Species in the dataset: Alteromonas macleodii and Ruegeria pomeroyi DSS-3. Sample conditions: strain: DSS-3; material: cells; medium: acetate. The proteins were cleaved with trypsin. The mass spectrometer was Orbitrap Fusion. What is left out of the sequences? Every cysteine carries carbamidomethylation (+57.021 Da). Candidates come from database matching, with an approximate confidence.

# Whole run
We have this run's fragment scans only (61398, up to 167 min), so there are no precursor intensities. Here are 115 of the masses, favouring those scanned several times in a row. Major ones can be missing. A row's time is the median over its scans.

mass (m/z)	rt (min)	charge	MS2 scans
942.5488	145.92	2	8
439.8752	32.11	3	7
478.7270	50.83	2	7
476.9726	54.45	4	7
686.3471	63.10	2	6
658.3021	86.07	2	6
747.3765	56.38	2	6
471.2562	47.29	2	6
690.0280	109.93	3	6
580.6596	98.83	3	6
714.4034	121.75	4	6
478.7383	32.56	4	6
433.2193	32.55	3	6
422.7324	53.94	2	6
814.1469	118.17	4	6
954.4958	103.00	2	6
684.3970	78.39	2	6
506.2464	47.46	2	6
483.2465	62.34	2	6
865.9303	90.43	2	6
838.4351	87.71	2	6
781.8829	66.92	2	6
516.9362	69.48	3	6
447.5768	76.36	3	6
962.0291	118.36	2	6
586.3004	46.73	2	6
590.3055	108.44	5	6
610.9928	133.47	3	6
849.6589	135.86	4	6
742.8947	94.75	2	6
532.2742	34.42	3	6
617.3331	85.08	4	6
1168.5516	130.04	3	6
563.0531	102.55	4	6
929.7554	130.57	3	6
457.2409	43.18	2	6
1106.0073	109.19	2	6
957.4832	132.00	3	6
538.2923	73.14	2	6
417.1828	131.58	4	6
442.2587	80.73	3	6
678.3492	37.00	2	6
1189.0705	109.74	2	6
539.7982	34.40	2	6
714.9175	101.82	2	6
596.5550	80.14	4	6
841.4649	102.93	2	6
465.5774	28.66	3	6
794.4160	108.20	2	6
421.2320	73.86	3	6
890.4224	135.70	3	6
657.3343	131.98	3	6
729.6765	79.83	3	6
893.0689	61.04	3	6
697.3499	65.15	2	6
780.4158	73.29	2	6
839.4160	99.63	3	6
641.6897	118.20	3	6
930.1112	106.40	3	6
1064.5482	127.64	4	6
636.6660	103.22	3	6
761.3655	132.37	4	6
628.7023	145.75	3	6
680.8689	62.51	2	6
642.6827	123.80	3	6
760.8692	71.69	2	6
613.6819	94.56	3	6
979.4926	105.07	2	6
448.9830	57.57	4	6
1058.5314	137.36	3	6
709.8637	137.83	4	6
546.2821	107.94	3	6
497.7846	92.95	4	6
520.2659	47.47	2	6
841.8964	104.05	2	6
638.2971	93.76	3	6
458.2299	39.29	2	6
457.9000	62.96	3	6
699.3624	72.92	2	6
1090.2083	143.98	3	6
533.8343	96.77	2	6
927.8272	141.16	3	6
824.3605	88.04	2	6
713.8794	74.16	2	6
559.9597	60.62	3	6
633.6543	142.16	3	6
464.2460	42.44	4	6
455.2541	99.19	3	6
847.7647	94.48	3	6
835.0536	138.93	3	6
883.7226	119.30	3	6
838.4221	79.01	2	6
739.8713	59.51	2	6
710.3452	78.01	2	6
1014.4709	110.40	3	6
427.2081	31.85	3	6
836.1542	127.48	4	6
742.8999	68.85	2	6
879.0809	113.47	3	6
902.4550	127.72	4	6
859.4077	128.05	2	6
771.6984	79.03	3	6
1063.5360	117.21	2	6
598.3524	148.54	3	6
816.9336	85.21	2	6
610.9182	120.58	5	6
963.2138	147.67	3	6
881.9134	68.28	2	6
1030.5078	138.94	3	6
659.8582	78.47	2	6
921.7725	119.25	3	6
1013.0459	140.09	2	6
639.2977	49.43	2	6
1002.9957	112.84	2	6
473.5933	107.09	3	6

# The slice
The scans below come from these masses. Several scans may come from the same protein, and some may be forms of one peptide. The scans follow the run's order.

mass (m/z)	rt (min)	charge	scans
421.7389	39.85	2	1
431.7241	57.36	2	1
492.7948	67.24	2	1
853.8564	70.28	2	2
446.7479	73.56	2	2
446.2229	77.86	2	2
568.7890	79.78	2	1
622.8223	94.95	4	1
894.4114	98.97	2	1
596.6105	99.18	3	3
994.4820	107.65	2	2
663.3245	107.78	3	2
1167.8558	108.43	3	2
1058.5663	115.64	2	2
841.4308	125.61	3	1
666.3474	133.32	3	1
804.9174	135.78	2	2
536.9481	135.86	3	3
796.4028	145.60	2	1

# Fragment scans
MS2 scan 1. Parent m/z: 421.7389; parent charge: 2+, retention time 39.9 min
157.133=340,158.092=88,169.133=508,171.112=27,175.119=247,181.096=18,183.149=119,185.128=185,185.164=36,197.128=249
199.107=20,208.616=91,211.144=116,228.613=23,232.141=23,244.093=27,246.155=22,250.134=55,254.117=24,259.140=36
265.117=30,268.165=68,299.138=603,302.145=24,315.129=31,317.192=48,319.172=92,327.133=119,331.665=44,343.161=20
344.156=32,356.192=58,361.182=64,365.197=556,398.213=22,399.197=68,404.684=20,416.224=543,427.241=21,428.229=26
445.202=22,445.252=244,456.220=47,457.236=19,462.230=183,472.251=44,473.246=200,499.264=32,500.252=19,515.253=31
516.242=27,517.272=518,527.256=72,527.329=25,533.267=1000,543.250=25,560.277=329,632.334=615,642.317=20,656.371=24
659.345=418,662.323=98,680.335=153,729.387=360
Leading candidate: IPVATGER - 99%
Source protein: Mandelate racemase/muconate lactonizing enzyme family protein (SPOA0428, Q5LKF3)
Peaks accounted for: y1 = 175.119, y3 = 361.182, y4 = 462.230, y5 = 533.267, y6 = 632.334, y7 = 729.387, y7²⁺ = 365.197, b2 = 211.144, y1-NH3 = 158.092, y3-NH3 = 344.156, y4-NH3 = 445.202, y5-H2O = 515.253, y5-NH3 = 516.242, y7-H2O²⁺ = 356.192, a2 = 183.149, int PVA = 268.165
Looks chimeric with: YYTPSGR, charge 2, m/z 422.20; its peaks: y2 = 232.141, y3 = 319.172, b2 = 327.133, y4 = 416.224, y5 = 517.272, y6 = 680.335

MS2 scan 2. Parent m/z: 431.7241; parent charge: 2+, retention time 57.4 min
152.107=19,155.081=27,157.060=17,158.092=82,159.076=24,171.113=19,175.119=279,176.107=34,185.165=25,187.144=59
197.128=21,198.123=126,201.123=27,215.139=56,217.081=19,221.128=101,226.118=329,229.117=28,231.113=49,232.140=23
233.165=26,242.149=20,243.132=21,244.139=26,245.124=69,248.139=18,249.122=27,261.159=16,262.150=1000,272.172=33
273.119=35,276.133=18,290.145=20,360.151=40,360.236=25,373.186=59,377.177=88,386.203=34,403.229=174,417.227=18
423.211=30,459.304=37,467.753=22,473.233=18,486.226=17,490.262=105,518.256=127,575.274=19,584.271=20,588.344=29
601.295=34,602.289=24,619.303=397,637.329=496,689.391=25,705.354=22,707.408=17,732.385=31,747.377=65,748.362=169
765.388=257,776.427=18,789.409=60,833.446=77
Leading candidate: PQFLDSR - 99%
Source protein: Histidinol dehydrogenase (hisD, Q5LL27)
Peaks accounted for: y1 = 175.119, y2 = 262.150, y3 = 377.177, y4 = 490.262, y5 = 637.329, y6 = 765.388, b2 = 226.118, b3 = 373.186, b5 = 601.295, y1-NH3 = 158.092, y2-H2O = 244.139, y2-NH3 = 245.124, y3-NH3 = 360.151, y4-NH3 = 473.233, y6-H2O = 747.377, y6-NH3 = 748.362, b5-NH3 = 584.271, a2 = 198.123, p-NH3²⁺ = 423.211, int LD-CO = 201.123, int LD = 229.117, int FL-CO = 233.165, int QF-CO = 248.139, int FL = 261.159, int QF = 276.133
Looks chimeric with: AGITDLDR, charge 2, m/z 430.73; its peaks: b3 = 242.149, y2 = 290.145, y3 = 403.229, y4 = 518.256, y5 = 619.303, y6 = 732.385, y7 = 789.409

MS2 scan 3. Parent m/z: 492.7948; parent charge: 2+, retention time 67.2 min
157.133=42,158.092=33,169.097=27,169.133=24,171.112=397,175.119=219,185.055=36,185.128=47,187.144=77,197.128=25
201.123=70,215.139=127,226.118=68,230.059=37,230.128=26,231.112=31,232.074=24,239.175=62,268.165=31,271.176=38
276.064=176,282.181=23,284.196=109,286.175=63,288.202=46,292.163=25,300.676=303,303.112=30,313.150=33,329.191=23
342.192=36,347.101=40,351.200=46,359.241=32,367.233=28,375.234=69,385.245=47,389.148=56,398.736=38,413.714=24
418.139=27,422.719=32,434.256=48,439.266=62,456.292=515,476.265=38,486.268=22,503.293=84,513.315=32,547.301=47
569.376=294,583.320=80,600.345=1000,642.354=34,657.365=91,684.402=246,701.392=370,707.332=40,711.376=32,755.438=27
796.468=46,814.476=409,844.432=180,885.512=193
Leading candidate: VALTPQSLR - 99%
Source protein: Histidinol dehydrogenase (hisD, Q5LL27)
Peaks accounted for: y1 = 175.119, y2 = 288.202, y3 = 375.234, y4 = 503.293, y5 = 600.345, y5²⁺ = 300.676, y6 = 701.392, y6²⁺ = 351.200, y7 = 814.476, y8 = 885.512, b2 = 171.112, b3 = 284.196, b4 = 385.245, y1-NH3 = 158.092, y2-NH3 = 271.176, y4-NH3 = 486.268, y5-NH3 = 583.320, y5-NH3²⁺ = 292.163, y6-H2O²⁺ = 342.192, y7-H2O = 796.468, y7-H2O²⁺ = 398.736, y8-H2O²⁺ = 434.256, b4-H2O = 367.233, int AL-CO = 157.133, int AL = 185.128, int LT-CO = 187.144, int LT-H2O = 197.128, int SL = 201.123, int LT = 215.139, int PQ = 226.118, int ALT-H2O = 268.165, int ALT = 286.175, int PQS = 313.150
Looks chimeric with: AACDLPALR, charge 2, m/z 493.76; its peaks: b3 = 303.112, y3 = 359.241, b4 = 418.139, y4 = 456.292, y5 = 569.376, y6 = 684.402, y7 = 844.432

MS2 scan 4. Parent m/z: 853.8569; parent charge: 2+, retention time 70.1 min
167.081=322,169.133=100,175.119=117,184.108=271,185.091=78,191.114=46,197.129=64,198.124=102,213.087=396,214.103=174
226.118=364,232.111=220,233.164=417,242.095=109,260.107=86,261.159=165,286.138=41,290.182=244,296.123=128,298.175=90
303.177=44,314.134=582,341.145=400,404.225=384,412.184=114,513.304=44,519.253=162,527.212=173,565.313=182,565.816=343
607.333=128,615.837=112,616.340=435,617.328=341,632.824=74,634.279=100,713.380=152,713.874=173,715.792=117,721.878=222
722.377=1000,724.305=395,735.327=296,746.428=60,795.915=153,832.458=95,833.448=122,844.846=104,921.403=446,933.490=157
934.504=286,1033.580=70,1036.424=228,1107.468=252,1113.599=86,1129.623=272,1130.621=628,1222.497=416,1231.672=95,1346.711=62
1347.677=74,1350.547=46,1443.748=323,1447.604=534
Leading candidate: QMPQDADWTDDTGAR - 99%
Source protein: Histidinol dehydrogenase (hisD, Q5LL27)
Peaks accounted for: y1 = 175.119, y3 = 303.177, y4 = 404.225, y5 = 519.253, y6 = 634.279, y7 = 735.327, y8 = 921.403, y9 = 1036.424, y10 = 1107.468, y11 = 1222.497, y12 = 1350.547, y13 = 1447.604, y13²⁺ = 724.305, b2 = 260.107, y13-NH3²⁺ = 715.792, b2-H2O = 242.095, a2 = 232.111, p-H2O²⁺ = 844.846, int PQD = 341.145, int PQDA = 412.184, int PQDAD = 527.212

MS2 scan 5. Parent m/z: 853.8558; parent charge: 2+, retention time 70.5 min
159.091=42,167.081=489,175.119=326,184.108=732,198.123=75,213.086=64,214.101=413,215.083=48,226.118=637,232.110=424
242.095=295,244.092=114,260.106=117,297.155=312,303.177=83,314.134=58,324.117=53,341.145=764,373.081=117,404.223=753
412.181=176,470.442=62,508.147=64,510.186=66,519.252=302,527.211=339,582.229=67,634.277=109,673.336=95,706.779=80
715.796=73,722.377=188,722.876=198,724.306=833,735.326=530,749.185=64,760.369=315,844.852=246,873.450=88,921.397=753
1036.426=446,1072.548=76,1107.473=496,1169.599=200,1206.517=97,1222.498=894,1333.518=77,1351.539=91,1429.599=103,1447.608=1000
The same precursor as scan 4 and at about the same time. The peaks in common include scan 4's y6, y7, y8, y9, y10, y11, y13 and y13²⁺.
Leading candidate: QMPQDADWTDDTGAR - 99%
Source protein: Histidinol dehydrogenase (hisD, Q5LL27)
Peaks accounted for: y1 = 175.119, y3 = 303.177, y4 = 404.223, y5 = 519.252, y6 = 634.277, y7 = 735.326, y8 = 921.397, y9 = 1036.426, y10 = 1107.473, y11 = 1222.498, y13 = 1447.608, y13²⁺ = 724.306, b2 = 260.106, y12-NH3 = 1333.518, y13-H2O = 1429.599, y13-NH3²⁺ = 715.796, b2-H2O = 242.095, b5-H2O = 582.229, a2 = 232.110, p-H2O²⁺ = 844.852, int PQ-CO = 198.123, int PQ = 226.118, int QD = 244.092, int PQD = 341.145, int PQDA = 412.181, int PQDAD = 527.211, W immonium = 159.091

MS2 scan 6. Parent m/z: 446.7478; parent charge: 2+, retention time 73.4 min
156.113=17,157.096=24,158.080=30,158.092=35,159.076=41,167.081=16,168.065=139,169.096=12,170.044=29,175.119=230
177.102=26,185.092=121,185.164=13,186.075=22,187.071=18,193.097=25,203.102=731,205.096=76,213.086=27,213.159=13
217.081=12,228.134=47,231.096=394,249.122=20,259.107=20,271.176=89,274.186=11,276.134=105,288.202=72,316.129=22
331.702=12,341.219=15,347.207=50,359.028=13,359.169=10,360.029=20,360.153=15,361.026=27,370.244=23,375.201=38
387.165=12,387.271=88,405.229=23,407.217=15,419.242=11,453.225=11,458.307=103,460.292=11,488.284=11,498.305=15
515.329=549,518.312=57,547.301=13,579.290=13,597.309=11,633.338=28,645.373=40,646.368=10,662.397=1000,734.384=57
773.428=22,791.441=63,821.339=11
Leading candidate: TEFGAVLR - 99%
Source protein: Mandelate racemase/muconate lactonizing enzyme family protein (SPOA0428, Q5LKF3)
Peaks accounted for: y1 = 175.119, y2 = 288.202, y3 = 387.271, y4 = 458.307, y5 = 515.329, y6 = 662.397, y6²⁺ = 331.702, y7 = 791.441, b2 = 231.096, y1-NH3 = 158.092, y2-NH3 = 271.176, y3-NH3 = 370.244, y5-NH3 = 498.305, y6-NH3 = 645.373, y7-H2O = 773.428, b2-H2O = 213.086, b3-H2O = 360.153, a2 = 203.102, int FG-CO = 177.102, int VL-CO = 185.164, int FG = 205.096, int VL = 213.159, int GAV = 228.134, int FGA = 276.134, int GAVL = 341.219, int FGAV = 375.201

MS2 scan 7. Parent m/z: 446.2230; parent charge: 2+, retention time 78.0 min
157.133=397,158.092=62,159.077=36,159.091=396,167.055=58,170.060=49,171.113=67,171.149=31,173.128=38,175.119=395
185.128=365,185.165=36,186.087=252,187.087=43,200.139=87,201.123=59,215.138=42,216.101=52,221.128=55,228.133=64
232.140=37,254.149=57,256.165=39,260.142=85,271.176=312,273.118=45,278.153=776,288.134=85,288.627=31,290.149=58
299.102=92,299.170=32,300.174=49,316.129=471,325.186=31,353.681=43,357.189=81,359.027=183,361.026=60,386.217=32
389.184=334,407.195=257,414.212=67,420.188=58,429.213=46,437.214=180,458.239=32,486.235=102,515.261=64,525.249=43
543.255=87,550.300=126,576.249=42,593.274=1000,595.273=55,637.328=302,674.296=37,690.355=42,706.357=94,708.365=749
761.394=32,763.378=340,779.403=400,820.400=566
Leading candidate: AGGIWEMK - 99%
Source protein: Mandelate racemase/muconate lactonizing enzyme family protein (SPOA0428, Q5LKF3)
Peaks accounted for: y2 = 278.153, y3 = 407.195, y4 = 593.274, y5 = 706.357, y5²⁺ = 353.681, y6 = 763.378, y7 = 820.400, b3 = 186.087, b4 = 299.170, y2-H2O = 260.142, y3-H2O = 389.184, y4-NH3 = 576.249, y4-H2O²⁺ = 288.134, y4-NH3²⁺ = 288.627, a3 = 158.092, a4 = 271.176, p-H2O²⁺ = 437.214, int GI = 171.113, int GGI = 228.133, int WE = 316.129, int GIW = 357.189, int GGIW = 414.212, int IWE = 429.213, int GIWE = 486.235, W immonium = 159.091

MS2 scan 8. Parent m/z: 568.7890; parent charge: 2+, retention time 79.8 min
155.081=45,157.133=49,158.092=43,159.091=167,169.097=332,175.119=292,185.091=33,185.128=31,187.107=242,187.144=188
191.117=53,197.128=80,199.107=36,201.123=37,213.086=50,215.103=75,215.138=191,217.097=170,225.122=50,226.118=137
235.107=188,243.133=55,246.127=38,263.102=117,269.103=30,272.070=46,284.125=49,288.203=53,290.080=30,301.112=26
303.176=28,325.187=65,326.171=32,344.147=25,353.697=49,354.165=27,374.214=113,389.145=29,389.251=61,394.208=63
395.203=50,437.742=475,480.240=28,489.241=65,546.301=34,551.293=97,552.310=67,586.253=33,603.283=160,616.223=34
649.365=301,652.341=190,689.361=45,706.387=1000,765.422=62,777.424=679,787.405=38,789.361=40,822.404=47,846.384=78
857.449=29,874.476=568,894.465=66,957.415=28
Leading candidate: FDPAGPYTIR - 99%
Source protein: Mandelate racemase/muconate lactonizing enzyme family protein (SPOA0428, Q5LKF3)
Peaks accounted for: y1 = 175.119, y2 = 288.203, y3 = 389.251, y4 = 552.310, y5 = 649.365, y5²⁺ = 325.187, y6 = 706.387, y6²⁺ = 353.697, y7 = 777.424, y8 = 874.476, y8²⁺ = 437.742, b2 = 263.102, y1-NH3 = 158.092, y6-NH3 = 689.361, y8-NH3 = 857.449, a2 = 235.107, int GP = 155.081, int PA = 169.097, int DP-CO = 185.091, int TI-CO = 187.144, int TI-H2O = 197.128, int DP = 213.086, int TI = 215.138, int PAG = 226.118, int DPA = 284.125
Looks chimeric with: ELEITGVGYR, charge 2, m/z 568.80; its peaks: b2 = 243.133, y3 = 395.203, y5 = 551.293, y6 = 652.341, y7 = 765.422, y8 = 894.465

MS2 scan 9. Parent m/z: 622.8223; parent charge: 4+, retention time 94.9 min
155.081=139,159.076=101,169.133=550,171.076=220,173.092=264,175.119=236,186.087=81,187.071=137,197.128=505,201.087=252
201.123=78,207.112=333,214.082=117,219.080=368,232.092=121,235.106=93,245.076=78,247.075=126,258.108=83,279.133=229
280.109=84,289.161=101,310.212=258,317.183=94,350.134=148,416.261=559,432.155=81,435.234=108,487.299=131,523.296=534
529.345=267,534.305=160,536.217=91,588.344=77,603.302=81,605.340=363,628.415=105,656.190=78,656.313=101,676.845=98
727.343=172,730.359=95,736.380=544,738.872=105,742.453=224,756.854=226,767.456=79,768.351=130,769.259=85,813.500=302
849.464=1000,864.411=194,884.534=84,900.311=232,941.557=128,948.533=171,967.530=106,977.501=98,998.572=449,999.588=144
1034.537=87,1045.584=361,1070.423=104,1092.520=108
Leading candidate: EAVGDKADLLFGTHGQFNTAGAIR - 90%
Source protein: Mandelate racemase/muconate lactonizing enzyme family protein (SPOA0428, Q5LKF3)
Peaks accounted for: y1 = 175.119, y4 = 416.261, y5 = 487.299, y6 = 588.344, y8 = 849.464, y10 = 1034.537, y14²⁺ = 738.872, b2 = 201.087, y14-NH3²⁺ = 730.359, b8-H2O = 768.351, b22-NH3²⁺ = 1092.520, a2 = 173.092
Looks chimeric with: DMGGAANVLGLAR, charge 2, m/z 622.82; its peaks: b2 = 247.075, b5 = 432.155, y5 = 529.345, y6 = 628.415, y7 = 742.453, y9 = 884.534, y10 = 941.557, y11 = 998.572

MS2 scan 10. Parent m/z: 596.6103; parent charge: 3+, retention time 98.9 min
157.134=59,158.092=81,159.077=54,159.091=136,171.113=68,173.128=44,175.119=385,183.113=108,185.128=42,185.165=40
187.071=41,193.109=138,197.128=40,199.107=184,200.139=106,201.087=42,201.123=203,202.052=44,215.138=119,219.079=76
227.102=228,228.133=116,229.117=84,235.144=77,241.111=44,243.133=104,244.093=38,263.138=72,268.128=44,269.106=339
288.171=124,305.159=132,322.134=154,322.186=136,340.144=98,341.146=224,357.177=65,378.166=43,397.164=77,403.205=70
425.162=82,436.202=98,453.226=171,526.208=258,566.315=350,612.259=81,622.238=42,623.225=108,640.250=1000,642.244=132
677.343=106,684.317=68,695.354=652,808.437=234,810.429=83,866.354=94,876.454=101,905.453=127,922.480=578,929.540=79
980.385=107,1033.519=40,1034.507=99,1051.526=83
Leading candidate: HMAGENPENIELMFR - 99%
Source protein: Mandelate racemase/muconate lactonizing enzyme family protein (SPOA0428, Q5LKF3)
Peaks accounted for: y1 = 175.119, y2 = 322.186, y3 = 453.226, y4 = 566.315, y5 = 695.354, y6 = 808.437, y7 = 922.480, y8 = 1051.526, b2 = 269.106, b3 = 340.144, b4 = 397.164, b5 = 526.208, b6 = 640.250, b8 = 866.354, b9 = 980.385, y1-NH3 = 158.092, y2-NH3 = 305.159, y3-NH3 = 436.202, y5-H2O = 677.343, y7-NH3 = 905.453, y8-H2O = 1033.519, y8-NH3 = 1034.507, b3-H2O = 322.134, b6-H2O = 622.238, b6-NH3 = 623.225, b8-NH3²⁺ = 425.162, a2 = 241.111, a6 = 612.259, int GE-CO = 159.077, int GE = 187.071, int PE-CO = 199.107, int NI-CO = 200.139, int IE-CO = 215.138, int PE = 227.102, int NI = 228.133, int IE = 243.133, int EN = 244.093, int ENP = 341.146, int ENI = 357.177

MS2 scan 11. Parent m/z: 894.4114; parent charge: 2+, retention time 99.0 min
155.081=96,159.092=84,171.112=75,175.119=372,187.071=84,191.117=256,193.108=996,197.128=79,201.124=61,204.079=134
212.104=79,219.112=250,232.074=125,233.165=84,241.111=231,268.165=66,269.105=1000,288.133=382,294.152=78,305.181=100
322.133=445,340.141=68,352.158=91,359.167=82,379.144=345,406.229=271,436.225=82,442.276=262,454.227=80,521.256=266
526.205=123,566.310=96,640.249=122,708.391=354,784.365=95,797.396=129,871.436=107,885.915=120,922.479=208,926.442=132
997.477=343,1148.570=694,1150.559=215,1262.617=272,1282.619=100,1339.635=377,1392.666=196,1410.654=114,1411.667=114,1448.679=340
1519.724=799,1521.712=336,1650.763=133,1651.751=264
Same neutral mass as scan 10, in a different charge state and at about the same time. Recurring here: scan 10's b2, b3, b5, b6, y1, y4 and y7.
Leading candidate: HMAGENPENIELMFR - 99%
Source protein: Mandelate racemase/muconate lactonizing enzyme family protein (SPOA0428, Q5LKF3)
Peaks accounted for: y1 = 175.119, y4 = 566.310, y7 = 922.479, y9 = 1148.570, y10 = 1262.617, y12 = 1448.679, y13 = 1519.724, y14 = 1650.763, b2 = 269.105, b3 = 340.141, b5 = 526.205, b6 = 640.249, b3-H2O = 322.133, a2 = 241.111, int GE = 187.071, int NP = 212.104, int PENI = 454.227

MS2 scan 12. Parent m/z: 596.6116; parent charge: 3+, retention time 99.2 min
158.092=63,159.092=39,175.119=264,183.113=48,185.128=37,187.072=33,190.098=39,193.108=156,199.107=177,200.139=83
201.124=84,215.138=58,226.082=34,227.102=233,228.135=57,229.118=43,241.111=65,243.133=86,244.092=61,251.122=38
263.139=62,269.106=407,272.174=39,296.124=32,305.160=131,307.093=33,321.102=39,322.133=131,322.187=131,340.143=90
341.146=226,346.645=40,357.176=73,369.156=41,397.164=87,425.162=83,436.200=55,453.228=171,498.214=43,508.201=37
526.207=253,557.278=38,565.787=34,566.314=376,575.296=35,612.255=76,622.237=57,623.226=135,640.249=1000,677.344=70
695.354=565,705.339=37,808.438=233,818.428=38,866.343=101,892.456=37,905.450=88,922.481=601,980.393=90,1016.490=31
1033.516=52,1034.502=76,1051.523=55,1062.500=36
Same precursor as scan 10 and at about the same time. Recurring here: that scan's y1, y2, y3, y4, y5, y6, y7 and y8.
Leading candidate: HMAGENPENIELMFR - 99%
Source protein: Mandelate racemase/muconate lactonizing enzyme family protein (SPOA0428, Q5LKF3)
Peaks accounted for: y1 = 175.119, y2 = 322.187, y3 = 453.228, y4 = 566.314, y5 = 695.354, y6 = 808.438, y7 = 922.481, y8 = 1051.523, b2 = 269.106, b3 = 340.143, b4 = 397.164, b5 = 526.207, b6 = 640.249, b7²⁺ = 369.156, b8 = 866.343, b9 = 980.393, y1-NH3 = 158.092, y2-NH3 = 305.160, y3-NH3 = 436.200, y5-H2O = 677.344, y7-NH3 = 905.450, y8-H2O = 1033.516, y8-NH3 = 1034.502, y9-H2O²⁺ = 565.787, b3-H2O = 322.133, b5-H2O = 508.201, b6-H2O = 622.237, b6-NH3 = 623.226, b8-NH3²⁺ = 425.162, a2 = 241.111, a5 = 498.214, a6 = 612.255, int GE = 187.072, int PE-CO = 199.107, int NI-CO = 200.139, int IE-CO = 215.138, int EN-H2O = 226.082, int PE = 227.102, int NI = 228.135, int IE = 243.133, int EN = 244.092, int ENP = 341.146, int ENI = 357.176

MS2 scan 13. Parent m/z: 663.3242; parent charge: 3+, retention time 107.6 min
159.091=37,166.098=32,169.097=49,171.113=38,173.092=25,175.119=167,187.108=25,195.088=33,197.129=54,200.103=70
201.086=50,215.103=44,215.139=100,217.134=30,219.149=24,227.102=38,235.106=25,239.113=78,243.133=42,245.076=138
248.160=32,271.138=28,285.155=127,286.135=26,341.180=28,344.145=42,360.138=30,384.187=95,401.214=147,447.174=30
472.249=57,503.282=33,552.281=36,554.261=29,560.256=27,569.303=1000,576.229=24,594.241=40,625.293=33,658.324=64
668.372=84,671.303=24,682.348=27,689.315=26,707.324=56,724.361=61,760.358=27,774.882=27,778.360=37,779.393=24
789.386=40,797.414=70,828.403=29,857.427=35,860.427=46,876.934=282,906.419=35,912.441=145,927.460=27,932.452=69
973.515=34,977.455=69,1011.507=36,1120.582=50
Leading candidate: FSTEEIAQAVDEVPAPER - 99%
Source protein: Histidinol dehydrogenase (hisD, Q5LL27)
Peaks accounted for: y1 = 175.119, y3 = 401.214, y4 = 472.249, y5 = 569.303, y5²⁺ = 285.155, y6 = 668.372, y7 = 797.414, y8 = 912.441, y9 = 1011.507, b2 = 235.106, b5 = 594.241, b6 = 707.324, b7 = 778.360, b8 = 906.419, b9 = 977.455, y3-NH3 = 384.187, y5-NH3 = 552.281, b5-H2O = 576.229, b6-H2O = 689.315, b7-H2O = 760.358, int PA = 169.097, int AV = 171.113, int VD-CO = 187.108, int VP = 197.129, int AQ = 200.103, int VD = 215.103, int EI-CO = 215.139, int PE = 227.102, int EI = 243.133, int DE = 245.076, int AQA = 271.138, int VDE = 344.145, int TEE = 360.138, int STEE = 447.174

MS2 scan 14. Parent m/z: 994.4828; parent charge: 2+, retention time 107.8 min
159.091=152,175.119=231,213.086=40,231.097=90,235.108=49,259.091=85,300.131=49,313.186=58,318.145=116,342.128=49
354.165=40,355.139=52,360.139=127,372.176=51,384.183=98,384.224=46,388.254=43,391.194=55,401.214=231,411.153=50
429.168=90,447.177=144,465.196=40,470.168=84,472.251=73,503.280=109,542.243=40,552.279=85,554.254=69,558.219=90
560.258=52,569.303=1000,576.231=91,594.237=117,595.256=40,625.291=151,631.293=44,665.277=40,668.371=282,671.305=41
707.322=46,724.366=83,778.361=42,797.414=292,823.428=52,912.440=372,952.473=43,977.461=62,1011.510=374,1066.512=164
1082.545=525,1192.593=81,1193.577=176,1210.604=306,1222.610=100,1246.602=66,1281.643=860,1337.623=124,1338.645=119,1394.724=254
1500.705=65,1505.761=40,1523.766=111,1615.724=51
The same neutral mass as scan 13, at another charge and at about the same time. The peaks in common include that scan's y1, y3, y4, y5, y6, y7, y8 and y9.
Leading candidate: FSTEEIAQAVDEVPAPER - 99%
Source protein: Histidinol dehydrogenase (hisD, Q5LL27)
Peaks accounted for: y1 = 175.119, y3 = 401.214, y4 = 472.251, y5 = 569.303, y6 = 668.371, y7 = 797.414, y8 = 912.440, y9 = 1011.510, y10 = 1082.545, y11 = 1210.604, y12 = 1281.643, y13 = 1394.724, y14 = 1523.766, b2 = 235.108, b4 = 465.196, b5 = 594.237, b6 = 707.322, b7 = 778.361, b9 = 977.461, y3-NH3 = 384.183, y5-NH3 = 552.279, y11-H2O = 1192.593, y11-NH3 = 1193.577, y14-H2O = 1505.761, b3-H2O = 318.145, b5-H2O = 576.231, int TE-H2O = 213.086, int TE = 231.097, int EE = 259.091, int IAQ = 313.186, int TEE-H2O = 342.128, int EEI-H2O = 354.165, int TEE = 360.139, int EEI = 372.176, int IAQA = 384.224

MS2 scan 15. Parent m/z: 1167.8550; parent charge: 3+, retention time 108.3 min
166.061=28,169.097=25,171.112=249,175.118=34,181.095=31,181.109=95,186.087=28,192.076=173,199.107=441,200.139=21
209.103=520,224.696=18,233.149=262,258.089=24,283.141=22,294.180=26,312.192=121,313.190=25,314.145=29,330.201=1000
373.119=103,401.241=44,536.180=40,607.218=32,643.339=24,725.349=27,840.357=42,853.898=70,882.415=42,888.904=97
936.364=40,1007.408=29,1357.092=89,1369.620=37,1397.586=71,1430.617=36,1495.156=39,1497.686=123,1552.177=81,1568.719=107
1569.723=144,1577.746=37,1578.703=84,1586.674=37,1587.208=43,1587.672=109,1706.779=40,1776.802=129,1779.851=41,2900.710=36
Leading candidate: AHPFTGNDLHLNMQEAPCDYASGNAFQGGAPTI - 90%
Source protein: Mandelate racemase/muconate lactonizing enzyme family protein (SPOA0428, Q5LKF3)
Peaks accounted for: y2 = 233.149, y3 = 330.201, y4 = 401.241, y7 = 643.339, b2 = 209.103, b7 = 725.349, b8 = 840.357, b16 = 1776.802, b16²⁺ = 888.904, b30²⁺ = 1586.674, y3-H2O = 312.192, y32-H2O²⁺ = 1706.779, a2 = 181.109, int AP = 169.097, int PT-CO = 171.112, int PT-H2O = 181.095, int NA = 186.087, int PT = 199.107, int PC = 258.089, int GGAP = 283.141, int QGGA = 314.145, int PCD = 373.119, int PCDY = 536.180, int PCDYA = 607.218

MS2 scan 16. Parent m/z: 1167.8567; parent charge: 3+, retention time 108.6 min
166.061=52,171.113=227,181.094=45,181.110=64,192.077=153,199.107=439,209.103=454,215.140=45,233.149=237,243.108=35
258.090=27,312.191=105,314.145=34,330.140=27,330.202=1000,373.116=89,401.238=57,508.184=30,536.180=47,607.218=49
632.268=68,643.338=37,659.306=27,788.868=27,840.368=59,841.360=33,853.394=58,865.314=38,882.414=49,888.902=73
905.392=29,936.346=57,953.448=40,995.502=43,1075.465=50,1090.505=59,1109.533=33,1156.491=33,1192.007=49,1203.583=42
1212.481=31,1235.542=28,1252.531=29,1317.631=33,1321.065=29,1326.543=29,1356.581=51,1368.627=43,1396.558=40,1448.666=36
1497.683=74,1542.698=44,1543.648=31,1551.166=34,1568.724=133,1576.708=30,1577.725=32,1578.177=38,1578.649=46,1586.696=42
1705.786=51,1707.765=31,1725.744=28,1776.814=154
Same precursor as scan 15 and at about the same time. The peaks in common include that scan's b8, b16, b16²⁺, b30²⁺, y2, y3, y4 and y7.
Leading candidate: AHPFTGNDLHLNMQEAPCDYASGNAFQGGAPTI - 99%
Source protein: Mandelate racemase/muconate lactonizing enzyme family protein (SPOA0428, Q5LKF3)
Peaks accounted for: y2 = 233.149, y3 = 330.202, y4 = 401.238, y7 = 643.338, y17 = 1725.744, b2 = 209.103, b8 = 840.368, b9 = 953.448, b10 = 1090.505, b11 = 1203.583, b12 = 1317.631, b13 = 1448.666, b14 = 1576.708, b14²⁺ = 788.868, b15 = 1705.786, b15²⁺ = 853.394, b16 = 1776.814, b16²⁺ = 888.902, b20²⁺ = 1156.491, b21²⁺ = 1192.007, b22²⁺ = 1235.542, b24²⁺ = 1321.065, b25²⁺ = 1356.581, b29²⁺ = 1551.166, b30²⁺ = 1586.696, y2-H2O = 215.140, y3-H2O = 312.191, y17-H2O = 1707.765, b30-NH3²⁺ = 1578.177, a2 = 181.110, int PT-CO = 171.113, int PT = 199.107, int GNA = 243.108, int PC = 258.090, int QGGA = 314.145, int ASGN = 330.140, int PCD = 373.116, int PCDY = 536.180, int PCDYA = 607.218, int PFTGND = 632.268

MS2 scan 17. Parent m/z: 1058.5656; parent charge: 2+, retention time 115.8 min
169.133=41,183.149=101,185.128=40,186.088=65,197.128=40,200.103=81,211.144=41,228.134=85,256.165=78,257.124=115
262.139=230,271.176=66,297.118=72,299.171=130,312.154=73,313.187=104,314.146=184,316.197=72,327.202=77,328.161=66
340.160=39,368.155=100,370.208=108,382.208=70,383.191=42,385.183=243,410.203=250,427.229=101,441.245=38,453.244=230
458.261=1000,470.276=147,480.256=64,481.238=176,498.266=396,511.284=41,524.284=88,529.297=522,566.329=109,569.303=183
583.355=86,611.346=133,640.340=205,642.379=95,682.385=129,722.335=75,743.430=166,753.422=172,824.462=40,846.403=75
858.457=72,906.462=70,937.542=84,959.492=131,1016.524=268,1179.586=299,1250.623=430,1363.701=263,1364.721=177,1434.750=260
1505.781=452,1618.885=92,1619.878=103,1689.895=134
Leading candidate: IGGAQAIAALAYGTDTIAPVDK - 99%
Source protein: Histidinol dehydrogenase (hisD, Q5LL27)
Peaks accounted for: y2 = 262.139, y4 = 458.261, y5 = 529.297, y6 = 642.379, y7 = 743.430, y8 = 858.457, y9 = 959.492, y10 = 1016.524, y11 = 1179.586, y12 = 1250.623, y13 = 1363.701, y14 = 1434.750, y15 = 1505.781, y17 = 1689.895, b3 = 228.134, b4 = 299.171, b5 = 427.229, b6 = 498.266, b7 = 611.346, b8 = 682.385, b9 = 753.422, b11 = 937.542, y5-H2O = 511.284, b5-NH3 = 410.203, b6-H2O = 480.256, b6-NH3 = 481.238, a4 = 271.176, a7 = 583.355, int PV-CO = 169.133, int AI = 185.128, int GGA = 186.088, int PV = 197.128, int AQ = 200.103, int AIA = 256.165, int GAQ = 257.124, int PVD = 312.154, int QAI = 313.187, int GGAQ = 314.146, int AIAA = 327.202, int GAQA = 328.161, int APVD = 383.191

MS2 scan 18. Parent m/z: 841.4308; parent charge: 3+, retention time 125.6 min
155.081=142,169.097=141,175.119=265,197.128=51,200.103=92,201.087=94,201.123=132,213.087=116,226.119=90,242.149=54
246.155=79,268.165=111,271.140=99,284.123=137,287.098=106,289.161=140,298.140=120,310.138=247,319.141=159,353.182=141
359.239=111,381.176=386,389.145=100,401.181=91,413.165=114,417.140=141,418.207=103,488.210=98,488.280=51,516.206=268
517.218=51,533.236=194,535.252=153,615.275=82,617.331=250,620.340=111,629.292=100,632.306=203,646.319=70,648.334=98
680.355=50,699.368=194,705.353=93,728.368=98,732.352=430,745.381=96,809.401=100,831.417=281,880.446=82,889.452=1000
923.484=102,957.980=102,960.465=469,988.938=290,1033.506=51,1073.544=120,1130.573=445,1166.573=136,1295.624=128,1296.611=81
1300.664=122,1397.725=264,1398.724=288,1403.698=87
Leading candidate: VDNGFVIPPDAPGLGIEVDEELAR - 99%
Source protein: Mandelate racemase/muconate lactonizing enzyme family protein (SPOA0428, Q5LKF3)
Peaks accounted for: y1 = 175.119, y2 = 246.155, y3 = 359.239, y4 = 488.280, y5 = 617.331, y6 = 732.352, y7 = 831.417, y8 = 960.465, y9 = 1073.544, y10 = 1130.573, y12 = 1300.664, y13 = 1397.725, y13²⁺ = 699.368, y17²⁺ = 889.452, b5 = 533.236, b6 = 632.306, b7 = 745.381, y17-H2O²⁺ = 880.446, b5-NH3 = 516.206, b6-NH3 = 615.275, b7-NH3 = 728.368, int PG = 155.081, int AP = 169.097, int PD = 213.087, int APG = 226.119, int PGL = 268.165, int PDA = 284.123, int DNG = 287.098, int PPD = 310.138, int NGF = 319.141, int PPDA = 381.176, int NGFV = 418.207, int PPDAPG = 535.252, y13 13C = 1398.724

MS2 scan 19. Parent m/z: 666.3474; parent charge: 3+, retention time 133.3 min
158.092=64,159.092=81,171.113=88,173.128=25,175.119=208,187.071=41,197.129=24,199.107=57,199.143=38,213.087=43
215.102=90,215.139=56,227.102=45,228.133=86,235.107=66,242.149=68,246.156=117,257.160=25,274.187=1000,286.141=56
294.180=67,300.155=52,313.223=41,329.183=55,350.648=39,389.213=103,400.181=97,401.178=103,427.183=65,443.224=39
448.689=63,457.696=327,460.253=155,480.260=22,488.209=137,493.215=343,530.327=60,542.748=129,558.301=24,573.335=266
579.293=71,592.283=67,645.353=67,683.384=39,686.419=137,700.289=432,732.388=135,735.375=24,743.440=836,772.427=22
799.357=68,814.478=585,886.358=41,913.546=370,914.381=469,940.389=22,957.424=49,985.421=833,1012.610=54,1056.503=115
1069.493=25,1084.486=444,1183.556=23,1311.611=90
Leading candidate: REDSPDVDAVVAGIIADVR - 99%
Source protein: Histidinol dehydrogenase (hisD, Q5LL27)
Peaks accounted for: y1 = 175.119, y2 = 274.187, y3 = 389.213, y4 = 460.253, y5 = 573.335, y6 = 686.419, y7 = 743.440, y8 = 814.478, y9 = 913.546, y10 = 1012.610, b3 = 401.178, b4 = 488.209, b6 = 700.289, b6²⁺ = 350.648, b7 = 799.357, b7²⁺ = 400.181, b8 = 914.381, b8²⁺ = 457.696, b9 = 985.421, b9²⁺ = 493.215, b10 = 1084.486, b10²⁺ = 542.748, b11 = 1183.556, b11²⁺ = 592.283, b13 = 1311.611, y1-NH3 = 158.092, y2-NH3 = 257.160, y4-NH3 = 443.224, b8-H2O²⁺ = 448.689, a9 = 957.424, int AV = 171.113, int DA = 187.071, int VV = 199.143, int PD = 213.087, int DV = 215.102, int VAG = 228.133, int AGI = 242.149, int VDA = 286.141, int IAD = 300.155, int PDVD = 427.183

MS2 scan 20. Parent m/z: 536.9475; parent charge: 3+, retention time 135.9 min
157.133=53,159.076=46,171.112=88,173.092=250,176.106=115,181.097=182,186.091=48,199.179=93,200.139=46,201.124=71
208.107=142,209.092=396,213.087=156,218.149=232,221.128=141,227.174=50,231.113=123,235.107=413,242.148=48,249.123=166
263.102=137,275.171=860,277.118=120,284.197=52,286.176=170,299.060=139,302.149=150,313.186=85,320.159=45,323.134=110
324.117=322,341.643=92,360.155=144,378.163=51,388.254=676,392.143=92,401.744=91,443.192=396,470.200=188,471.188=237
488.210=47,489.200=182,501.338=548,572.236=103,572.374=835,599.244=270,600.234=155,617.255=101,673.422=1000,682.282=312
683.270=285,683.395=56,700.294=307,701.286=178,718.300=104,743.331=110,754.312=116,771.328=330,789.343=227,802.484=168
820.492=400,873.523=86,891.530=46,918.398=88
Leading candidate: QPDFETAFTALLGAK - 99%
Source protein: Histidinol dehydrogenase (hisD, Q5LL27)
Peaks accounted for: y2 = 218.149, y3 = 275.171, y4 = 388.254, y5 = 501.338, y6 = 572.374, y7 = 673.422, y8 = 820.492, y9 = 891.530, b4 = 488.210, b5 = 617.255, b6 = 718.300, b7 = 789.343, y2-H2O = 200.139, y2-NH3 = 201.124, y8-H2O = 802.484, y8-H2O²⁺ = 401.744, y9-H2O = 873.523, b2-H2O = 208.107, b2-NH3 = 209.092, b3-H2O = 323.134, b3-NH3 = 324.117, b4-H2O = 470.200, b4-NH3 = 471.188, b5-H2O = 599.244, b5-NH3 = 600.234, b6-H2O = 700.294, b7-H2O = 771.328, b8-H2O = 918.398, int LG = 171.112, int TA = 173.092, int LL-CO = 199.179, int PD = 213.087, int FT-CO = 221.128, int LL = 227.174, int FT-H2O = 231.113, int DF-CO = 235.107, int LGA = 242.148, int FT = 249.123, int DF = 263.102, int FE = 277.118, int LLG = 284.197, int TAL = 286.176, int TAF-H2O = 302.149, int TAF = 320.159, int PDF = 360.155, int FET = 378.163, int DFE = 392.143, int PDFE = 489.200

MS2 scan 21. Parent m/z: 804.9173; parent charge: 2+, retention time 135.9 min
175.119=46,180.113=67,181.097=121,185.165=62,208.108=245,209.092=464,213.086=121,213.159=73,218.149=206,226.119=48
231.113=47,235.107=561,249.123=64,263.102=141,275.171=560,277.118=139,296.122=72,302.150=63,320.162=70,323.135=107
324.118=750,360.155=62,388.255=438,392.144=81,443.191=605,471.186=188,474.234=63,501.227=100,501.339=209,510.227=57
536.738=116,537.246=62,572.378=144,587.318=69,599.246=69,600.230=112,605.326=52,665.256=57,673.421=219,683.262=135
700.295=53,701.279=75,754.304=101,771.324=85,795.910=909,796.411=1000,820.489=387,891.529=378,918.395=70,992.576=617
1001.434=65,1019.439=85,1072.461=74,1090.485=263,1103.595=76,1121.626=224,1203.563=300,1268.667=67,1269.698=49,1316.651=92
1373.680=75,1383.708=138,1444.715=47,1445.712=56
The same neutral mass as scan 20, in a different charge state and at about the same time. Shared peaks include that scan's y2, y3, y4, y5, y6, y7, y8 and y9.
Leading candidate: QPDFETAFTALLGAK - 99%
Source protein: Histidinol dehydrogenase (hisD, Q5LL27)
Peaks accounted for: y2 = 218.149, y3 = 275.171, y4 = 388.255, y5 = 501.339, y6 = 572.378, y7 = 673.421, y8 = 820.489, y9 = 891.529, y10 = 992.576, y11 = 1121.626, y13 = 1383.708, b2 = 226.119, b2-H2O = 208.108, b2-NH3 = 209.092, b3-H2O = 323.135, b3-NH3 = 324.118, b4-NH3 = 471.186, b5-H2O = 599.246, b5-NH3 = 600.230, b6-H2O = 700.295, b6-NH3 = 701.279, b7-H2O = 771.324, b8-H2O = 918.395, b9-H2O = 1019.439, b10-H2O = 1090.485, b11-H2O = 1203.563, b12-H2O = 1316.651, b13-H2O = 1373.680, b14-H2O = 1444.715, p-H2O²⁺ = 795.910, int PD = 213.086, int FT-H2O = 231.113, int DF-CO = 235.107, int FT = 249.123, int DF = 263.102, int FE = 277.118, int TAF-H2O = 302.150, int TAF = 320.162, int PDF = 360.155, int DFE = 392.144, p-H2O²⁺ 13C = 796.411, b14-H2O 13C = 1445.712

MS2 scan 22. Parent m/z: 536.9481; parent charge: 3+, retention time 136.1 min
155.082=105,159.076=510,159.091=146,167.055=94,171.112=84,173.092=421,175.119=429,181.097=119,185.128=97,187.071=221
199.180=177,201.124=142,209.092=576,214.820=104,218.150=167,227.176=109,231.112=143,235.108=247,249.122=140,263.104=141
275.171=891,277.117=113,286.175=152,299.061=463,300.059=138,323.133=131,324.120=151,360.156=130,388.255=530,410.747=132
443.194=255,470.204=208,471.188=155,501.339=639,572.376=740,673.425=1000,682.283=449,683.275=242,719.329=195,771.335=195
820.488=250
Same precursor as scan 20 and at about the same time. The peaks in common include scan 20's y2, y3, y4, y5, y6, y7 and y8.
Leading candidate: QPDFETAFTALLGAK - 99%
Source protein: Histidinol dehydrogenase (hisD, Q5LL27)
Peaks accounted for: y2 = 218.150, y3 = 275.171, y4 = 388.255, y5 = 501.339, y6 = 572.376, y7 = 673.425, y8 = 820.488, y8²⁺ = 410.747, y2-NH3 = 201.124, b2-NH3 = 209.092, b3-H2O = 323.133, b3-NH3 = 324.120, b4-H2O = 470.204, b4-NH3 = 471.188, b7-H2O = 771.335, int TA-H2O = 155.082, int LG = 171.112, int TA = 173.092, int AL = 185.128, int LL-CO = 199.180, int LL = 227.176, int FT-H2O = 231.112, int DF-CO = 235.108, int FT = 249.122, int DF = 263.104, int FE = 277.117, int TAL = 286.175, int PDF = 360.156

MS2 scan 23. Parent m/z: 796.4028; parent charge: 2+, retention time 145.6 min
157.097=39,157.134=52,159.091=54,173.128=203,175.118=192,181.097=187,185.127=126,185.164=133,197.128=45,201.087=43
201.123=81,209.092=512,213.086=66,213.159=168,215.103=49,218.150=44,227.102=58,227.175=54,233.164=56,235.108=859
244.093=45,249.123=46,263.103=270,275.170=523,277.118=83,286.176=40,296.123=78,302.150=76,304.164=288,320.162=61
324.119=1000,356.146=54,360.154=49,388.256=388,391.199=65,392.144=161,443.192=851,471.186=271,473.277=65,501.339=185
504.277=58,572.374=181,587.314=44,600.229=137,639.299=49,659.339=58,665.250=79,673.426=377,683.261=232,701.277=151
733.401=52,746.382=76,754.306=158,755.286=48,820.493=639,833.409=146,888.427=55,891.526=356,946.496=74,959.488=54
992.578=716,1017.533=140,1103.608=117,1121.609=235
Relative to scan 21, the neutral mass is about 17.03 Da lighter. Shared peaks include scan 21's y4, y5, y6, y7, y8, y9, y10 and y11. Shifted by that mass: scan 21's b2 to 209.092.
Leading candidate: (pyro)-QPDFETAFTALLGAK - 99%
Source protein: Histidinol dehydrogenase (hisD, Q5LL27)
Peaks accounted for: y2 = 218.150, y3 = 275.170, y4 = 388.256, y5 = 501.339, y6 = 572.374, y7 = 673.426, y8 = 820.493, y9 = 891.526, y10 = 992.578, y11 = 1121.609, b2 = 209.092, b3 = 324.119, b4 = 471.186, b5 = 600.229, b6 = 701.277, y2-NH3 = 201.123, y11-H2O = 1103.608, b6-H2O = 683.261, b7-H2O = 754.306, b7-NH3 = 755.286, a2 = 181.097, a3 = 296.123, a4 = 443.192, int AL-CO = 157.134, int AL = 185.127, int PD = 213.086, int LL = 227.175, int DF-CO = 235.108, int FT = 249.123, int DF = 263.103, int FE = 277.118, int TAL = 286.176, int TAF-H2O = 302.150, int TAF = 320.162, int PDF = 360.154, int AFTA = 391.199, int DFE = 392.144
Looks chimeric with: GVFIPSPEEVMALALSSGEQVAR, charge 3, m/z 796.41; its peaks: b2 = 157.097, y1 = 175.118, b3 = 304.164, y7 = 746.382, y8 = 833.409, y9 = 946.496, y10 = 1017.533

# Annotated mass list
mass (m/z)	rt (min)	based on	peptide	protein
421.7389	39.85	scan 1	IPVATGER	Mandelate racemase/muconate lactonizing enzyme family protein (Q5LKF3)
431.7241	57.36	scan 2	PQFLDSR	hisD
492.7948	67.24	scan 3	VALTPQSLR	hisD
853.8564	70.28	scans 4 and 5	QMPQDADWTDDTGAR	hisD
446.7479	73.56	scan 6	TEFGAVLR	Mandelate racemase/muconate lactonizing enzyme family protein (Q5LKF3)
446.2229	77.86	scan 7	AGGIWEMK	Mandelate racemase/muconate lactonizing enzyme family protein (Q5LKF3)
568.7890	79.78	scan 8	FDPAGPYTIR	Mandelate racemase/muconate lactonizing enzyme family protein (Q5LKF3)
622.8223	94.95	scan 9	EAVGDKADLLFGTHGQFNTAGAIR	Mandelate racemase/muconate lactonizing enzyme family protein (Q5LKF3)
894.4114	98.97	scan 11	HMAGENPENIELMFR	Mandelate racemase/muconate lactonizing enzyme family protein (Q5LKF3)
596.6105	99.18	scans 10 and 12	HMAGENPENIELMFR	Mandelate racemase/muconate lactonizing enzyme family protein (Q5LKF3)
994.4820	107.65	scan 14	FSTEEIAQAVDEVPAPER	hisD
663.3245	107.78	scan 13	FSTEEIAQAVDEVPAPER	hisD
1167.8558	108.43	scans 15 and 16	AHPFTGNDLHLNMQEAPCDYASGNAFQGGAPTI	Mandelate racemase/muconate lactonizing enzyme family protein (Q5LKF3)
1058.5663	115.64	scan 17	IGGAQAIAALAYGTDTIAPVDK	hisD
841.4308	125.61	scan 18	VDNGFVIPPDAPGLGIEVDEELAR	Mandelate racemase/muconate lactonizing enzyme family protein (Q5LKF3)
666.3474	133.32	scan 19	REDSPDVDAVVAGIIADVR	hisD
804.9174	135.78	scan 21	QPDFETAFTALLGAK	hisD
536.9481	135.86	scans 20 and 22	QPDFETAFTALLGAK	hisD
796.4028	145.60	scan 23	(pyro)-QPDFETAFTALLGAK	hisD

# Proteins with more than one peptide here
- Scans 1, 6, 7, 8, 9, 10, 11, 12, 15, 16 and 18: 8 peptides of Mandelate racemase/muconate lactonizing enzyme family protein (SPOA0428, Q5LKF3). These scans cover residues 61-75, 166-175, 197-220, 254-261, 266-273, 287-294 and 352-408 of its 408 residues.
- Scans 2, 3, 4, 5, 13, 14, 17, 19, 20, 21, 22 and 23: 7 peptides of Histidinol dehydrogenase (hisD, Q5LL27). These scans cover residues 2-42, 59-85, 102-116 and 187-208 of its 433 residues.